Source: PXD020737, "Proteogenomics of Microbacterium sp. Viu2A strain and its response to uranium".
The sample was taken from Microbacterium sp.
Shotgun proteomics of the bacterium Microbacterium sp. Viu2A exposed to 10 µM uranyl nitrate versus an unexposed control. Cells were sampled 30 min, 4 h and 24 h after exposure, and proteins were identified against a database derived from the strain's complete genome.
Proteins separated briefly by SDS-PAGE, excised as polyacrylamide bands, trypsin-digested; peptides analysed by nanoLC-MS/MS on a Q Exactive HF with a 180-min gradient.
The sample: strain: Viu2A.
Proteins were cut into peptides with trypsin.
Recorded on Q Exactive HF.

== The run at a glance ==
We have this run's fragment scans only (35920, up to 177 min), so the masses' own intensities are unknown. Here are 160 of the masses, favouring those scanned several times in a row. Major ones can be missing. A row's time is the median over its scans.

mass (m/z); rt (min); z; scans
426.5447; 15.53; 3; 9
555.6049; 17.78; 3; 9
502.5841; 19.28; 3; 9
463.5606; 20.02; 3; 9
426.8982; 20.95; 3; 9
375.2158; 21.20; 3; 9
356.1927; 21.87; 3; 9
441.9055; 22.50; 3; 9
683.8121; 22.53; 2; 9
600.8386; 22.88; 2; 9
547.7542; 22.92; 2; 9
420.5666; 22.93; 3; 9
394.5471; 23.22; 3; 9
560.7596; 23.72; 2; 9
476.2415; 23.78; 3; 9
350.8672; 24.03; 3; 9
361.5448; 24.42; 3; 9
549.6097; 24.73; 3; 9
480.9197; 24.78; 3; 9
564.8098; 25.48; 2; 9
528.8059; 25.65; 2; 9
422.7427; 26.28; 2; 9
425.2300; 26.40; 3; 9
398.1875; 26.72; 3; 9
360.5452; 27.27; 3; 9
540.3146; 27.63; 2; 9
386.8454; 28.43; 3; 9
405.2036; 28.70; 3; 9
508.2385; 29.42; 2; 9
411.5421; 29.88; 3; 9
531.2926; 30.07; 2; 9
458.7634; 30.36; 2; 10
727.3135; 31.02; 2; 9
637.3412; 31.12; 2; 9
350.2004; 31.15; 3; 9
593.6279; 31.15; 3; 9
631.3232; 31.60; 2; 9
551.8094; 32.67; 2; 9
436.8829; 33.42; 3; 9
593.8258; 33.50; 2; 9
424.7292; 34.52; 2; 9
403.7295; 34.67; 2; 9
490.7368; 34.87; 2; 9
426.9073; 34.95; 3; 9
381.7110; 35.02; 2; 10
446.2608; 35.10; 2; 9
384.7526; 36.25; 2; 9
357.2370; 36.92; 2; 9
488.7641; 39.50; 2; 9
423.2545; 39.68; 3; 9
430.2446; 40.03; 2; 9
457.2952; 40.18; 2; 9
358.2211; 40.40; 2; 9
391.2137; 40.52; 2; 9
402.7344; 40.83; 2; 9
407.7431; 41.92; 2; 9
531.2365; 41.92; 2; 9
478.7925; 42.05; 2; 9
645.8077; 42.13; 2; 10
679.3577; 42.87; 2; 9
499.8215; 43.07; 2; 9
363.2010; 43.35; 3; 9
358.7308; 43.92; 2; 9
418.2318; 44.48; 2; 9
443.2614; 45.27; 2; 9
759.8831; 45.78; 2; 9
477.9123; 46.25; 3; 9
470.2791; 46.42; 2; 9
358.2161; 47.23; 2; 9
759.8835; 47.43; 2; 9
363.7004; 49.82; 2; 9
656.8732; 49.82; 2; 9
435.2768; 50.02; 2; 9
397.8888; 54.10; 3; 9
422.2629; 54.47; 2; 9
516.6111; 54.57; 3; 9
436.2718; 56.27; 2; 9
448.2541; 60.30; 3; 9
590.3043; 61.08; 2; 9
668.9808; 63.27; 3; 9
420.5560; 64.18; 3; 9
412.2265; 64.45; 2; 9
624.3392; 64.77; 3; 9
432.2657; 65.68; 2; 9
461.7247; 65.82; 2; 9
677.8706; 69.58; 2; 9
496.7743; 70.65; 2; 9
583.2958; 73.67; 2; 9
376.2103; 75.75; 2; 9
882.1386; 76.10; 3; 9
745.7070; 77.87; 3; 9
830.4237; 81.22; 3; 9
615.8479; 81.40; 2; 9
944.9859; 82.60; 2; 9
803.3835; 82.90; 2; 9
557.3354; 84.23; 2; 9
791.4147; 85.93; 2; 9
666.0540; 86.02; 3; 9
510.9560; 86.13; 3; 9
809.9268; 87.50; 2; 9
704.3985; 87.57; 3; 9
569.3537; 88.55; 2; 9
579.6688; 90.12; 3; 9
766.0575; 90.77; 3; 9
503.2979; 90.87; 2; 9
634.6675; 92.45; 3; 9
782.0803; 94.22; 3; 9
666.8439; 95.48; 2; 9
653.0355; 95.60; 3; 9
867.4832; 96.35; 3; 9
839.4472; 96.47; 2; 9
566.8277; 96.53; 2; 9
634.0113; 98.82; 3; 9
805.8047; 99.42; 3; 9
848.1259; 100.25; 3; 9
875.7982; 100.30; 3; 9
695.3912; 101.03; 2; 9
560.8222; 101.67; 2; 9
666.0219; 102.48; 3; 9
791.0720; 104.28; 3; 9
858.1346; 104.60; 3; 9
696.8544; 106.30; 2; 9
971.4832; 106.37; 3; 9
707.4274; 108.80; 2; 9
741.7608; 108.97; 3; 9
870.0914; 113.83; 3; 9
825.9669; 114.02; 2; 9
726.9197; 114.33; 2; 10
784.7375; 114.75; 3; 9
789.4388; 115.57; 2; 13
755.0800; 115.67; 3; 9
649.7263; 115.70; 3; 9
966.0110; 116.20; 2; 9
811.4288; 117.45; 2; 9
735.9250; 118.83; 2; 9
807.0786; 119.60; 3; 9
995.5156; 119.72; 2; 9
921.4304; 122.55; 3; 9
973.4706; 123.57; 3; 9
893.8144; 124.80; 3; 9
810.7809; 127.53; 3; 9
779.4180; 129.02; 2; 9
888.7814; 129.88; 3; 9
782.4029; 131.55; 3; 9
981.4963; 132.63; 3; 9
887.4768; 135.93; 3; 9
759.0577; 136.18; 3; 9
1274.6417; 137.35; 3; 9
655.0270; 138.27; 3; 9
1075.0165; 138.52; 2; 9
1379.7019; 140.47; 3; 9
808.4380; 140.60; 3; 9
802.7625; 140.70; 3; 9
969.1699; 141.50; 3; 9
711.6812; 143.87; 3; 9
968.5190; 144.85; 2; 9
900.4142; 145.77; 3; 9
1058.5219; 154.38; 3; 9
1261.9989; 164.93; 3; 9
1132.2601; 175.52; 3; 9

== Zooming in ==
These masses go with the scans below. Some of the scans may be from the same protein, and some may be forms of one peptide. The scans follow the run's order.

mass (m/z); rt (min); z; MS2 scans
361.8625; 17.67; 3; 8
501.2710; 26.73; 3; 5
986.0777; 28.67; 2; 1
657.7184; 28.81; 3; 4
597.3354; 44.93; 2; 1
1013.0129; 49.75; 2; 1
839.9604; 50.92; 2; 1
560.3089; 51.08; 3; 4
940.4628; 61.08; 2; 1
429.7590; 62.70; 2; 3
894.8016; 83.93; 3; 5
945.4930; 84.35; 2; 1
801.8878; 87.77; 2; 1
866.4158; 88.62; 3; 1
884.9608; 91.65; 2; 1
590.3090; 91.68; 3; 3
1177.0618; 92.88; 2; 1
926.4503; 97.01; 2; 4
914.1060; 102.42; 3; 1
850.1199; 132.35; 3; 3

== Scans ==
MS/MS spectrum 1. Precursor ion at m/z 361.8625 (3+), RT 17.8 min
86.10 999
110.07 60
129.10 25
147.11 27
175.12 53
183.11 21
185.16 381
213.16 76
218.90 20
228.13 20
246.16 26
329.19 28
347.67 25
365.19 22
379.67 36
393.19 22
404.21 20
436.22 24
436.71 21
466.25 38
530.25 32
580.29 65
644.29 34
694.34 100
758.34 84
Marked peaks: {"y1": 175.12, "y2": 246.16, "y3": 393.19, "y4": 530.25, "y5": 644.29, "y6": 758.34, "y6(2+)": 379.67, "y7(2+)": 436.22, "b2": 213.16, "y3-CH4SO": 329.19, "y4-CH4SO": 466.25, "y5-CH4SO": 580.29, "y6-CH4SO": 694.34, "y6-CH4SO(2+)": 347.67, "y7-CH4SO(2+)": 404.21, "a2": 185.16, "internal-IN": 228.13, "L/I immonium": 86.10, "H immonium": 110.07}
Call: IVINNHM(+15.99)AR (90%); alternatively IVINNHMSR (10%)
From: Multifunctional oxoglutarate decarboxylase/oxoglutarate dehydrogenase thiamine pyrophosphate-binding subunit/dihydrolipoyllysine-residue succinyltransferase subunit (F6W70_06085, A0AAD3ZZE2, Microbacterium maritypicum)

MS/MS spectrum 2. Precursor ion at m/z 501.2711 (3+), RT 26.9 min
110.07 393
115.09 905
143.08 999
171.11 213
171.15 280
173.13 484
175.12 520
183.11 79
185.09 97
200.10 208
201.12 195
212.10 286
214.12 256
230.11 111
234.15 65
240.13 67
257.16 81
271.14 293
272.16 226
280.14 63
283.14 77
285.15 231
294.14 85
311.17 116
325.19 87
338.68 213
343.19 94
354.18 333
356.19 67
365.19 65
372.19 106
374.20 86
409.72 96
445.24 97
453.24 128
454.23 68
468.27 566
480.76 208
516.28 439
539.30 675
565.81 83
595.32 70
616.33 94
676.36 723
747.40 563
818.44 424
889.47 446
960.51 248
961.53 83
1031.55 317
Marked peaks: {"y1": 175.12, "y4": 468.27, "y5": 539.30, "y6": 676.36, "y6(2+)": 338.68, "y7": 747.40, "y7(2+)": 374.20, "y8": 818.44, "y8(2+)": 409.72, "y9": 889.47, "y9(2+)": 445.24, "y10": 960.51, "y10(2+)": 480.76, "y11": 1031.55, "y11(2+)": 516.28, "y12(2+)": 565.81, "y13(2+)": 616.33, "b2": 143.08, "b3": 271.14, "b4": 372.19, "b4-H2O": 354.18, "b5-H2O": 453.24, "b5-NH3": 454.23, "b7-H2O": 595.32, "a2": 115.09, "internal-VA": 171.11, "internal-TV-CO": 173.13, "internal-TV-H2O": 183.11, "internal-AQ": 200.10, "internal-TV": 201.12, "internal-QT-H2O": 212.10, "internal-AAA": 214.12, "internal-QT": 230.11, "internal-TVA": 272.16, "internal-AAH": 280.14, "internal-AAAA": 285.15, "H immonium": 110.07}
Call: AAQTVAAAAAHAGVHR (99%)
From: SDR family oxidoreductase (F6W70_10895, A0AAD3X0M5, Microbacterium maritypicum)

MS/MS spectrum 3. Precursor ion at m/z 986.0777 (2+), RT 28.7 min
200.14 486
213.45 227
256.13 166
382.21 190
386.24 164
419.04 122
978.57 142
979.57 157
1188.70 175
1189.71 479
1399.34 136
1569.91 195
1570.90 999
Marked peaks: {"y4": 386.24, "y10": 978.57, "y12": 1188.70, "y17": 1569.91, "y2-H2O": 200.14, "b3-H2O": 256.13, "internal-PAAAA": 382.21, "y10 M+1": 979.57}
Call: TTAKPAAAAPIPAQAPKPAAK (60%)
From: Multifunctional oxoglutarate decarboxylase/oxoglutarate dehydrogenase thiamine pyrophosphate-binding subunit/dihydrolipoyllysine-residue succinyltransferase subunit (F6W70_06085, A0AAD3ZZE2, Microbacterium maritypicum), if the peptide is right

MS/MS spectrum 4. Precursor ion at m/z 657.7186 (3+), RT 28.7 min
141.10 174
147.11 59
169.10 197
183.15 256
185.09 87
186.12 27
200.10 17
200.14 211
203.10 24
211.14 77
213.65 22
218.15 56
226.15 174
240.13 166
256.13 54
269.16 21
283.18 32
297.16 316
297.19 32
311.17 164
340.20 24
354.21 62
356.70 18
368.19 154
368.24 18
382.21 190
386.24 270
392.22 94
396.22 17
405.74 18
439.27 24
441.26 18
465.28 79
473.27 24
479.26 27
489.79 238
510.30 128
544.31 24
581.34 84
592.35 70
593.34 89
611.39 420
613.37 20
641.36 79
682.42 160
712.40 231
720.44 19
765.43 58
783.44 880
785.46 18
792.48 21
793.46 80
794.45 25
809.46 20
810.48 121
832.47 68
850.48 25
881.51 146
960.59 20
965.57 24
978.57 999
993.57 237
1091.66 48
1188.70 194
Marked peaks: {"y1": 147.11, "y2": 218.15, "y4": 386.24, "y6": 611.39, "y7": 682.42, "y8": 810.48, "y8(2+)": 405.74, "y9": 881.51, "y9(2+)": 441.26, "y10": 978.57, "y10(2+)": 489.79, "y11": 1091.66, "y12": 1188.70, "y17(2+)": 785.46, "b2": 203.10, "b7": 641.36, "b8": 712.40, "b8(2+)": 356.70, "b9": 783.44, "b9(2+)": 392.22, "b11": 993.57, "b13(2+)": 581.34, "b17(2+)": 793.46, "y2-H2O": 200.14, "b2-H2O": 185.09, "b3-H2O": 256.13, "b9-H2O": 765.43, "internal-PA-CO": 141.10, "internal-PA": 169.10, "internal-PI-CO": 183.15, "internal-AQ": 200.10, "internal-PI": 211.14, "internal-KP": 226.15, "internal-PAA": 240.13, "internal-PAQ": 297.16, "internal-AKP": 297.19, "internal-PAAA": 311.17, "internal-PAAAA": 382.21, "internal-PKPAA": 465.28, "internal-PAAAAP": 479.26, "internal-PAQAPK": 593.34}
Call: TTAKPAAAAPIPAQAPKPAAK (99%)
From: Multifunctional oxoglutarate decarboxylase/oxoglutarate dehydrogenase thiamine pyrophosphate-binding subunit/dihydrolipoyllysine-residue succinyltransferase subunit (F6W70_06085, A0AAD3ZZE2, Microbacterium maritypicum)

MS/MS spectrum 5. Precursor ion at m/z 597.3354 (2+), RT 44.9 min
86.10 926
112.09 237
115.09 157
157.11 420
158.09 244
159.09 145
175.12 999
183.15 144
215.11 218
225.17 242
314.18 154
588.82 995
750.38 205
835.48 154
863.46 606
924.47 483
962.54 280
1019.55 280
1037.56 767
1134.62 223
Marked peaks: {"y1": 175.12, "y8": 924.47, "y9": 1037.56, "b6": 750.38, "b7": 863.46, "b8": 962.54, "b9": 1019.55, "y1-H2O": 157.11, "y1-NH3": 158.09, "y2-NH3": 215.11, "y3-NH3": 314.18, "precursor-NH3(2+)": 588.82, "L/I immonium": 86.10, "R-NH3 immonium": 112.09}
Call: RLYTESLVGR (99%)
From: Multifunctional oxoglutarate decarboxylase/oxoglutarate dehydrogenase thiamine pyrophosphate-binding subunit/dihydrolipoyllysine-residue succinyltransferase subunit (F6W70_06085, A0AAD3ZZE2, Microbacterium maritypicum)

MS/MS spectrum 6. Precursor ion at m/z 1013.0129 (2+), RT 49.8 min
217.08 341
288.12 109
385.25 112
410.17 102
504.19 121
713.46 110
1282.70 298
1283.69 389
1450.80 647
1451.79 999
Marked peaks: {"y3": 385.25, "y6": 713.46, "y11": 1282.70, "y13": 1450.80, "b2": 217.08, "b5": 504.19, "internal-ESA": 288.12, "y13 M+1": 1451.79}
Call: SESAEAPAPVEEDKVTPLR (90%)
From: Multifunctional oxoglutarate decarboxylase/oxoglutarate dehydrogenase thiamine pyrophosphate-binding subunit/dihydrolipoyllysine-residue succinyltransferase subunit (F6W70_06085, A0AAD3ZZE2, Microbacterium maritypicum)

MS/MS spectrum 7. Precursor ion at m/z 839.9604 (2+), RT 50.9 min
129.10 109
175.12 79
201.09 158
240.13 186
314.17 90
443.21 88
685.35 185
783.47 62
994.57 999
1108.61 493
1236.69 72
Marked peaks: {"y1": 175.12, "y7": 783.47, "y9": 994.57, "y10": 1108.61, "y11": 1236.69, "b2": 201.09, "b3": 314.17, "b4": 443.21, "b6": 685.35}
Call: AELEKNPNPEVALVR (99%)
From: Multifunctional oxoglutarate decarboxylase/oxoglutarate dehydrogenase thiamine pyrophosphate-binding subunit/dihydrolipoyllysine-residue succinyltransferase subunit (F6W70_06085, A0AAD3ZZE2, Microbacterium maritypicum)

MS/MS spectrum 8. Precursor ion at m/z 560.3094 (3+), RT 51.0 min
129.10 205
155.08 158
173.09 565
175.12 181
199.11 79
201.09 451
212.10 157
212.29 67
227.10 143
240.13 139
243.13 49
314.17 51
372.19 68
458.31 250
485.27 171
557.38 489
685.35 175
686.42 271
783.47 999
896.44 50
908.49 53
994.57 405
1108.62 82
The same neutral mass as scan 7, in a different charge state and at about the same time. Recurring here: scan 7's b2, b3, b6, y1, y7, y9 and y10.
Marked peaks: {"y1": 175.12, "y4": 458.31, "y5": 557.38, "y6": 686.42, "y7": 783.47, "y9": 994.57, "y10": 1108.62, "b2": 201.09, "b3": 314.17, "b6": 685.35, "b8": 896.44, "a2": 173.09, "internal-PE-CO": 199.11, "internal-NP": 212.10, "internal-PE": 227.10, "internal-EL": 243.13, "internal-EKN": 372.19, "internal-LEKN": 485.27}
Call: AELEKNPNPEVALVR (99%)
From: Multifunctional oxoglutarate decarboxylase/oxoglutarate dehydrogenase thiamine pyrophosphate-binding subunit/dihydrolipoyllysine-residue succinyltransferase subunit (F6W70_06085, A0AAD3ZZE2, Microbacterium maritypicum)

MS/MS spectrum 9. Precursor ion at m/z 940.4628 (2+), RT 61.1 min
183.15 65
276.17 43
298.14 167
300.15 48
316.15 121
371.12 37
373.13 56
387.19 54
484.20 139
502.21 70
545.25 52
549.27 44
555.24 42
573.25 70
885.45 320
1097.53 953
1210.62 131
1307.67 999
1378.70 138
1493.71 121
Marked peaks: {"y2": 276.17, "y9": 885.45, "y11": 1097.53, "y11(2+)": 549.27, "y12": 1210.62, "y13": 1307.67, "y14": 1378.70, "y15": 1493.71, "b3": 316.15, "b4": 387.19, "b5": 502.21, "b6": 573.25, "b3-H2O": 298.14, "b5-H2O": 484.20, "b6-H2O": 555.24, "a6": 545.25, "internal-LAD": 300.15}
Call: DSLADAPLPDGSTGIGHTR (90%)
From: Glutamine--fructose-6-phosphate aminotransferase [isomerizing] (glmS, A0AAD3ZYG9, Microbacterium maritypicum)

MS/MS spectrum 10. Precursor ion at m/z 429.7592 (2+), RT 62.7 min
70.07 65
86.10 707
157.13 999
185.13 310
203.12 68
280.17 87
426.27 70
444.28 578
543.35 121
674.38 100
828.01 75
Marked peaks: {"y4": 444.28, "y5": 543.35, "y6": 674.38, "b2": 185.13, "y4-H2O": 426.27, "a2": 157.13, "P immonium": 70.07, "L/I immonium": 86.10}
Call: ALMVPSIK (90%)
From: Multifunctional oxoglutarate decarboxylase/oxoglutarate dehydrogenase thiamine pyrophosphate-binding subunit/dihydrolipoyllysine-residue succinyltransferase subunit (F6W70_06085, A0AAD3ZZE2, Microbacterium maritypicum)

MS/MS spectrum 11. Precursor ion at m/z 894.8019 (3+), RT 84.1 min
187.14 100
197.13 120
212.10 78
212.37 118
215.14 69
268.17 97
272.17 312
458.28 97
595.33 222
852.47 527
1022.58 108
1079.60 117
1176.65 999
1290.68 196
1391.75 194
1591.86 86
Marked peaks: {"y2": 272.17, "y4": 458.28, "y5": 595.33, "y8": 852.47, "y10": 1022.58, "y11": 1079.60, "y12": 1176.65, "y13": 1290.68, "y14": 1391.75, "y16": 1591.86, "b2": 215.14, "b2-H2O": 197.13, "b3-H2O": 268.17, "a2": 187.14, "internal-NP": 212.10}
Call: LTAGDFQGTTVSLTNPGGIGTVHSVPR (90%)
From: Multifunctional oxoglutarate decarboxylase/oxoglutarate dehydrogenase thiamine pyrophosphate-binding subunit/dihydrolipoyllysine-residue succinyltransferase subunit (F6W70_06085, A0AAD3ZZE2, Microbacterium maritypicum)

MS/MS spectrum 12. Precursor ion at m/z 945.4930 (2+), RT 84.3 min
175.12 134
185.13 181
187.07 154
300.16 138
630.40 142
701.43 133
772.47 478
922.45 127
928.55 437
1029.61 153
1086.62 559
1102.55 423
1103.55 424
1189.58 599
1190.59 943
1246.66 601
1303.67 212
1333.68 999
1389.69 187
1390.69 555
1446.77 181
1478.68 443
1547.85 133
Marked peaks: {"y1": 175.12, "y6": 630.40, "y7": 701.43, "y8": 772.47, "y10": 928.55, "y11": 1029.61, "y12": 1086.62, "y13": 1246.66, "y14": 1333.68, "y15": 1446.77, "y16": 1547.85, "internal-AL": 185.13, "internal-GE": 187.07}
Call: GVGETLSC(+57.02)GTGVAATALAVR (99%)
From: Diaminopimelate epimerase (dapF, A0ACD4B236, Microbacterium maritypicum)

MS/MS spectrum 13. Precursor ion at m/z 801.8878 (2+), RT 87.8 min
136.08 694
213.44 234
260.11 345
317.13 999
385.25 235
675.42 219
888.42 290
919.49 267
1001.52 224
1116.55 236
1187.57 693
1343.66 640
Marked peaks: {"y3": 385.25, "y7": 888.42, "y8": 1001.52, "y9": 1116.55, "y10": 1187.57, "y12": 1343.66, "b2": 260.11, "b3": 317.13}
Call: VC(+57.02)GVADLEQDMPLR (99%)
From: Non-heme iron oxygenase ferredoxin subunit (NMQ05_08070, A0ACD4BAW5, Microbacterium maritypicum)

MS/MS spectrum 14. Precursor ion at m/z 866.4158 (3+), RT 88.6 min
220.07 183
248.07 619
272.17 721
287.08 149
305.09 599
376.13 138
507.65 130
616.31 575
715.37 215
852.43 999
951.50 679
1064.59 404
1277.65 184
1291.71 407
Marked peaks: {"y2": 272.17, "y5": 616.31, "y6": 715.37, "y7": 852.43, "y8": 951.50, "y9": 1064.59, "y11": 1291.71, "b2": 248.07, "b3": 305.09, "b4": 376.13, "b3-H2O": 287.08, "a2": 220.07}
Call: C(+57.02)SGADSEGTLNDVNLLVHVSQEPR (90%)
From: LCP family protein (PWF71_03260, A0AAJ5VCF9, Microbacterium maritypicum)

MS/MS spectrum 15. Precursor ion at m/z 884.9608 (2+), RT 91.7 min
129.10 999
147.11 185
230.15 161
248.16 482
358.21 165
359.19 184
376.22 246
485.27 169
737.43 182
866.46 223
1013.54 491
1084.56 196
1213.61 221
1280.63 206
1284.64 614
Marked peaks: {"y1": 147.11, "y2": 248.16, "y3": 376.22, "y6": 737.43, "y7": 866.46, "y8": 1013.54, "y9": 1084.56, "y10": 1213.61, "y11": 1284.64, "b4": 485.27, "b11": 1280.63, "y1-H2O": 129.10, "y2-H2O": 230.15, "y3-H2O": 358.21, "y3-NH3": 359.19}
Call: KLNEAEAFETFLQTK (99%)
From: Multifunctional oxoglutarate decarboxylase/oxoglutarate dehydrogenase thiamine pyrophosphate-binding subunit/dihydrolipoyllysine-residue succinyltransferase subunit (F6W70_06085, A0AAD3ZZE2, Microbacterium maritypicum)

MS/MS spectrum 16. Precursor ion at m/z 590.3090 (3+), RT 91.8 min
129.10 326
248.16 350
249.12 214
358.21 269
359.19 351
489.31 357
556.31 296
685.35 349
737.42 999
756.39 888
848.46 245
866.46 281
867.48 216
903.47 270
The same neutral mass as scan 15, in a different charge state and at about the same time. Recurring here: scan 15's y2, y6 and y7.
Marked peaks: {"y2": 248.16, "y4": 489.31, "y6": 737.42, "y7": 866.46, "b5": 556.31, "b6": 685.35, "b7": 756.39, "b8": 903.47, "y1-H2O": 129.10, "y3-H2O": 358.21, "y3-NH3": 359.19, "y7-H2O": 848.46, "internal-TF": 249.12}
Call: KLNEAEAFETFLQTK (99%)
From: Multifunctional oxoglutarate decarboxylase/oxoglutarate dehydrogenase thiamine pyrophosphate-binding subunit/dihydrolipoyllysine-residue succinyltransferase subunit (F6W70_06085, A0AAD3ZZE2, Microbacterium maritypicum)

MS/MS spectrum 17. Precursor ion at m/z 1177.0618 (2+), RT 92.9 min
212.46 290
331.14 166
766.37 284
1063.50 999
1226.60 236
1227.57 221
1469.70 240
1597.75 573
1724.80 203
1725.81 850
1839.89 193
Marked peaks: {"y7": 766.37, "y10": 1063.50, "y17": 1724.80, "internal-GC(+57.02)I": 331.14}
Call: GQGC(+57.02)IIGAGALEYPAEFQGASEK (60%)
From: Multifunctional oxoglutarate decarboxylase/oxoglutarate dehydrogenase thiamine pyrophosphate-binding subunit/dihydrolipoyllysine-residue succinyltransferase subunit (F6W70_06085, A0AAD3ZZE2, Microbacterium maritypicum), if the peptide is right

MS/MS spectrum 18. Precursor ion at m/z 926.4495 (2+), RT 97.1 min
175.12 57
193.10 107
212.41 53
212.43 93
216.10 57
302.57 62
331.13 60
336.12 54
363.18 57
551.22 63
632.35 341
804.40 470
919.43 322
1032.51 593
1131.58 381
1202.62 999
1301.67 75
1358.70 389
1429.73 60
Marked peaks: {"y1": 175.12, "y3": 363.18, "y6": 632.35, "y8": 804.40, "y9": 919.43, "y10": 1032.51, "y11": 1131.58, "y12": 1202.62, "y13": 1301.67, "y14": 1358.70, "y15": 1429.73, "b3": 336.12, "b6": 551.22, "a2": 193.10, "internal-SAG": 216.10, "internal-DSAG": 331.13}
Call: GYDSAGVAVIDGDGVLGMR (99%)
From: Glutamine--fructose-6-phosphate aminotransferase [isomerizing] (glmS, A0AAD3ZYG9, Microbacterium maritypicum)

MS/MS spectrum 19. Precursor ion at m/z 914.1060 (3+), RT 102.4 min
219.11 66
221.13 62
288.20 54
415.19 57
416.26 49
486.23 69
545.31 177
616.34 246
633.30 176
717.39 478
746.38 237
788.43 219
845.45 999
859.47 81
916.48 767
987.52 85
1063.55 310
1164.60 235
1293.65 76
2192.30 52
Marked peaks: {"y2": 288.20, "y3": 416.26, "y4": 545.31, "y5": 616.34, "y6": 717.39, "y7": 788.43, "y8": 845.45, "y9": 916.48, "y10": 1063.55, "y11": 1164.60, "y12": 1293.65, "b5": 415.19, "b6": 486.23, "b7": 633.30, "b8": 746.38, "b9": 859.47, "b10": 987.52, "internal-AF": 219.11}
Call: AASGQAFLLQGGDC(+57.02)AETFAGATAEQIR (99%)
From: Phospho-2-dehydro-3-deoxyheptonate aldolase (F6W70_10415, A0A4Y4B7J5, Microbacterium maritypicum)

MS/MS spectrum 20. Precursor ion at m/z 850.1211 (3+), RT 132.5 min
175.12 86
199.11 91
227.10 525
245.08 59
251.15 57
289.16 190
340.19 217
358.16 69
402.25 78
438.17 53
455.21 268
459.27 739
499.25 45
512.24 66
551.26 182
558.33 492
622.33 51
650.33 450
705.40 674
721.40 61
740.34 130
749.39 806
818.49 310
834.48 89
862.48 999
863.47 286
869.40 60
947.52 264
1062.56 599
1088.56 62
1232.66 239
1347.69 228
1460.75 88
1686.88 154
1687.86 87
Marked peaks: {"y1": 175.12, "y2": 289.16, "y3": 402.25, "y4": 459.27, "y5": 558.33, "y6": 705.40, "y7": 818.49, "y8": 947.52, "y9": 1062.56, "y11": 1232.66, "y12": 1347.69, "b2": 251.15, "b5": 551.26, "b6": 650.33, "b7": 749.39, "b8": 862.48, "b10": 1088.56, "a6": 622.33, "a7": 721.40, "a8": 834.48, "internal-PE-CO": 199.11, "internal-PE": 227.10, "internal-DE": 245.08, "internal-IPE": 340.19, "internal-ELD": 358.16, "internal-HDGQ": 438.17, "internal-PELD": 455.21}
Call: IHDGQVVIPELDGLDELFVGINR (99%)
From: Glutamine--fructose-6-phosphate aminotransferase [isomerizing] (glmS, A0AAD3ZYG9, Microbacterium maritypicum)

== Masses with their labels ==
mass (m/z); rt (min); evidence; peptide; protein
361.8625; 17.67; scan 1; IVINNHM(+15.99)AR; Multifunctional oxoglutarate decarboxylase/oxoglutarate dehydrogenase thiamine pyrophosphate-binding subunit/dihydrolipoyllysine-residue succinyltransferase subunit (A0AAD3ZZE2)
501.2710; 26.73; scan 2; AAQTVAAAAAHAGVHR; SDR family oxidoreductase (A0AAD3X0M5)
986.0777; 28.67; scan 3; TTAKPAAAAPIPAQAPKPAAK (uncertain); Multifunctional oxoglutarate decarboxylase/oxoglutarate dehydrogenase thiamine pyrophosphate-binding subunit/dihydrolipoyllysine-residue succinyltransferase subunit (A0AAD3ZZE2), if the peptide is right
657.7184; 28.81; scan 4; TTAKPAAAAPIPAQAPKPAAK; Multifunctional oxoglutarate decarboxylase/oxoglutarate dehydrogenase thiamine pyrophosphate-binding subunit/dihydrolipoyllysine-residue succinyltransferase subunit (A0AAD3ZZE2)
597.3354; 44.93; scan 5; RLYTESLVGR; Multifunctional oxoglutarate decarboxylase/oxoglutarate dehydrogenase thiamine pyrophosphate-binding subunit/dihydrolipoyllysine-residue succinyltransferase subunit (A0AAD3ZZE2)
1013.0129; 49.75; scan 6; SESAEAPAPVEEDKVTPLR; Multifunctional oxoglutarate decarboxylase/oxoglutarate dehydrogenase thiamine pyrophosphate-binding subunit/dihydrolipoyllysine-residue succinyltransferase subunit (A0AAD3ZZE2)
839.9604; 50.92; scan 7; AELEKNPNPEVALVR; Multifunctional oxoglutarate decarboxylase/oxoglutarate dehydrogenase thiamine pyrophosphate-binding subunit/dihydrolipoyllysine-residue succinyltransferase subunit (A0AAD3ZZE2)
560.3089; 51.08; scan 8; AELEKNPNPEVALVR; Multifunctional oxoglutarate decarboxylase/oxoglutarate dehydrogenase thiamine pyrophosphate-binding subunit/dihydrolipoyllysine-residue succinyltransferase subunit (A0AAD3ZZE2)
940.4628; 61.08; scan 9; DSLADAPLPDGSTGIGHTR; glmS
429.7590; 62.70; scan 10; ALMVPSIK; Multifunctional oxoglutarate decarboxylase/oxoglutarate dehydrogenase thiamine pyrophosphate-binding subunit/dihydrolipoyllysine-residue succinyltransferase subunit (A0AAD3ZZE2)
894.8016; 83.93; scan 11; LTAGDFQGTTVSLTNPGGIGTVHSVPR; Multifunctional oxoglutarate decarboxylase/oxoglutarate dehydrogenase thiamine pyrophosphate-binding subunit/dihydrolipoyllysine-residue succinyltransferase subunit (A0AAD3ZZE2)
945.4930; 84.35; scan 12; GVGETLSC(+57.02)GTGVAATALAVR; dapF
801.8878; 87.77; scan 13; VC(+57.02)GVADLEQDMPLR; Non-heme iron oxygenase ferredoxin subunit (A0ACD4BAW5)
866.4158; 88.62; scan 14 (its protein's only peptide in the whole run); C(+57.02)SGADSEGTLNDVNLLVHVSQEPR; LCP family protein (A0AAJ5VCF9) (rests on one peptide)
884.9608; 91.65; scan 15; KLNEAEAFETFLQTK; Multifunctional oxoglutarate decarboxylase/oxoglutarate dehydrogenase thiamine pyrophosphate-binding subunit/dihydrolipoyllysine-residue succinyltransferase subunit (A0AAD3ZZE2)
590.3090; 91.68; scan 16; KLNEAEAFETFLQTK; Multifunctional oxoglutarate decarboxylase/oxoglutarate dehydrogenase thiamine pyrophosphate-binding subunit/dihydrolipoyllysine-residue succinyltransferase subunit (A0AAD3ZZE2)
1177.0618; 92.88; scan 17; GQGC(+57.02)IIGAGALEYPAEFQGASEK (uncertain); Multifunctional oxoglutarate decarboxylase/oxoglutarate dehydrogenase thiamine pyrophosphate-binding subunit/dihydrolipoyllysine-residue succinyltransferase subunit (A0AAD3ZZE2), if the peptide is right
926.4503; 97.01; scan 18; GYDSAGVAVIDGDGVLGMR; glmS
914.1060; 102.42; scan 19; AASGQAFLLQGGDC(+57.02)AETFAGATAEQIR; Phospho-2-dehydro-3-deoxyheptonate aldolase (A0A4Y4B7J5)
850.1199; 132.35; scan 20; IHDGQVVIPELDGLDELFVGINR; glmS

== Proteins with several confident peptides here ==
- Scans 1, 4, 5, 6, 7, 8, 10, 11, 15 and 16: 8 peptides of Multifunctional oxoglutarate decarboxylase/oxoglutarate dehydrogenase thiamine pyrophosphate-binding subunit/dihydrolipoyllysine-residue succinyltransferase subunit (F6W70_06085, A0AAD3ZZE2, Microbacterium maritypicum). These scans cover residues 84-123, 158-166, 227-234, 260-286, 503-517, 783-792 and 1127-1141 of its 1228 residues. Scans 3 and 17 may belong here too.
- Scans 9, 18 and 20: 3 peptides of Glutamine--fructose-6-phosphate aminotransferase [isomerizing] (glmS, A0AAD3ZYG9, Microbacterium maritypicum). These scans cover residues 28-46, 57-75 and 276-298 of its 615 residues.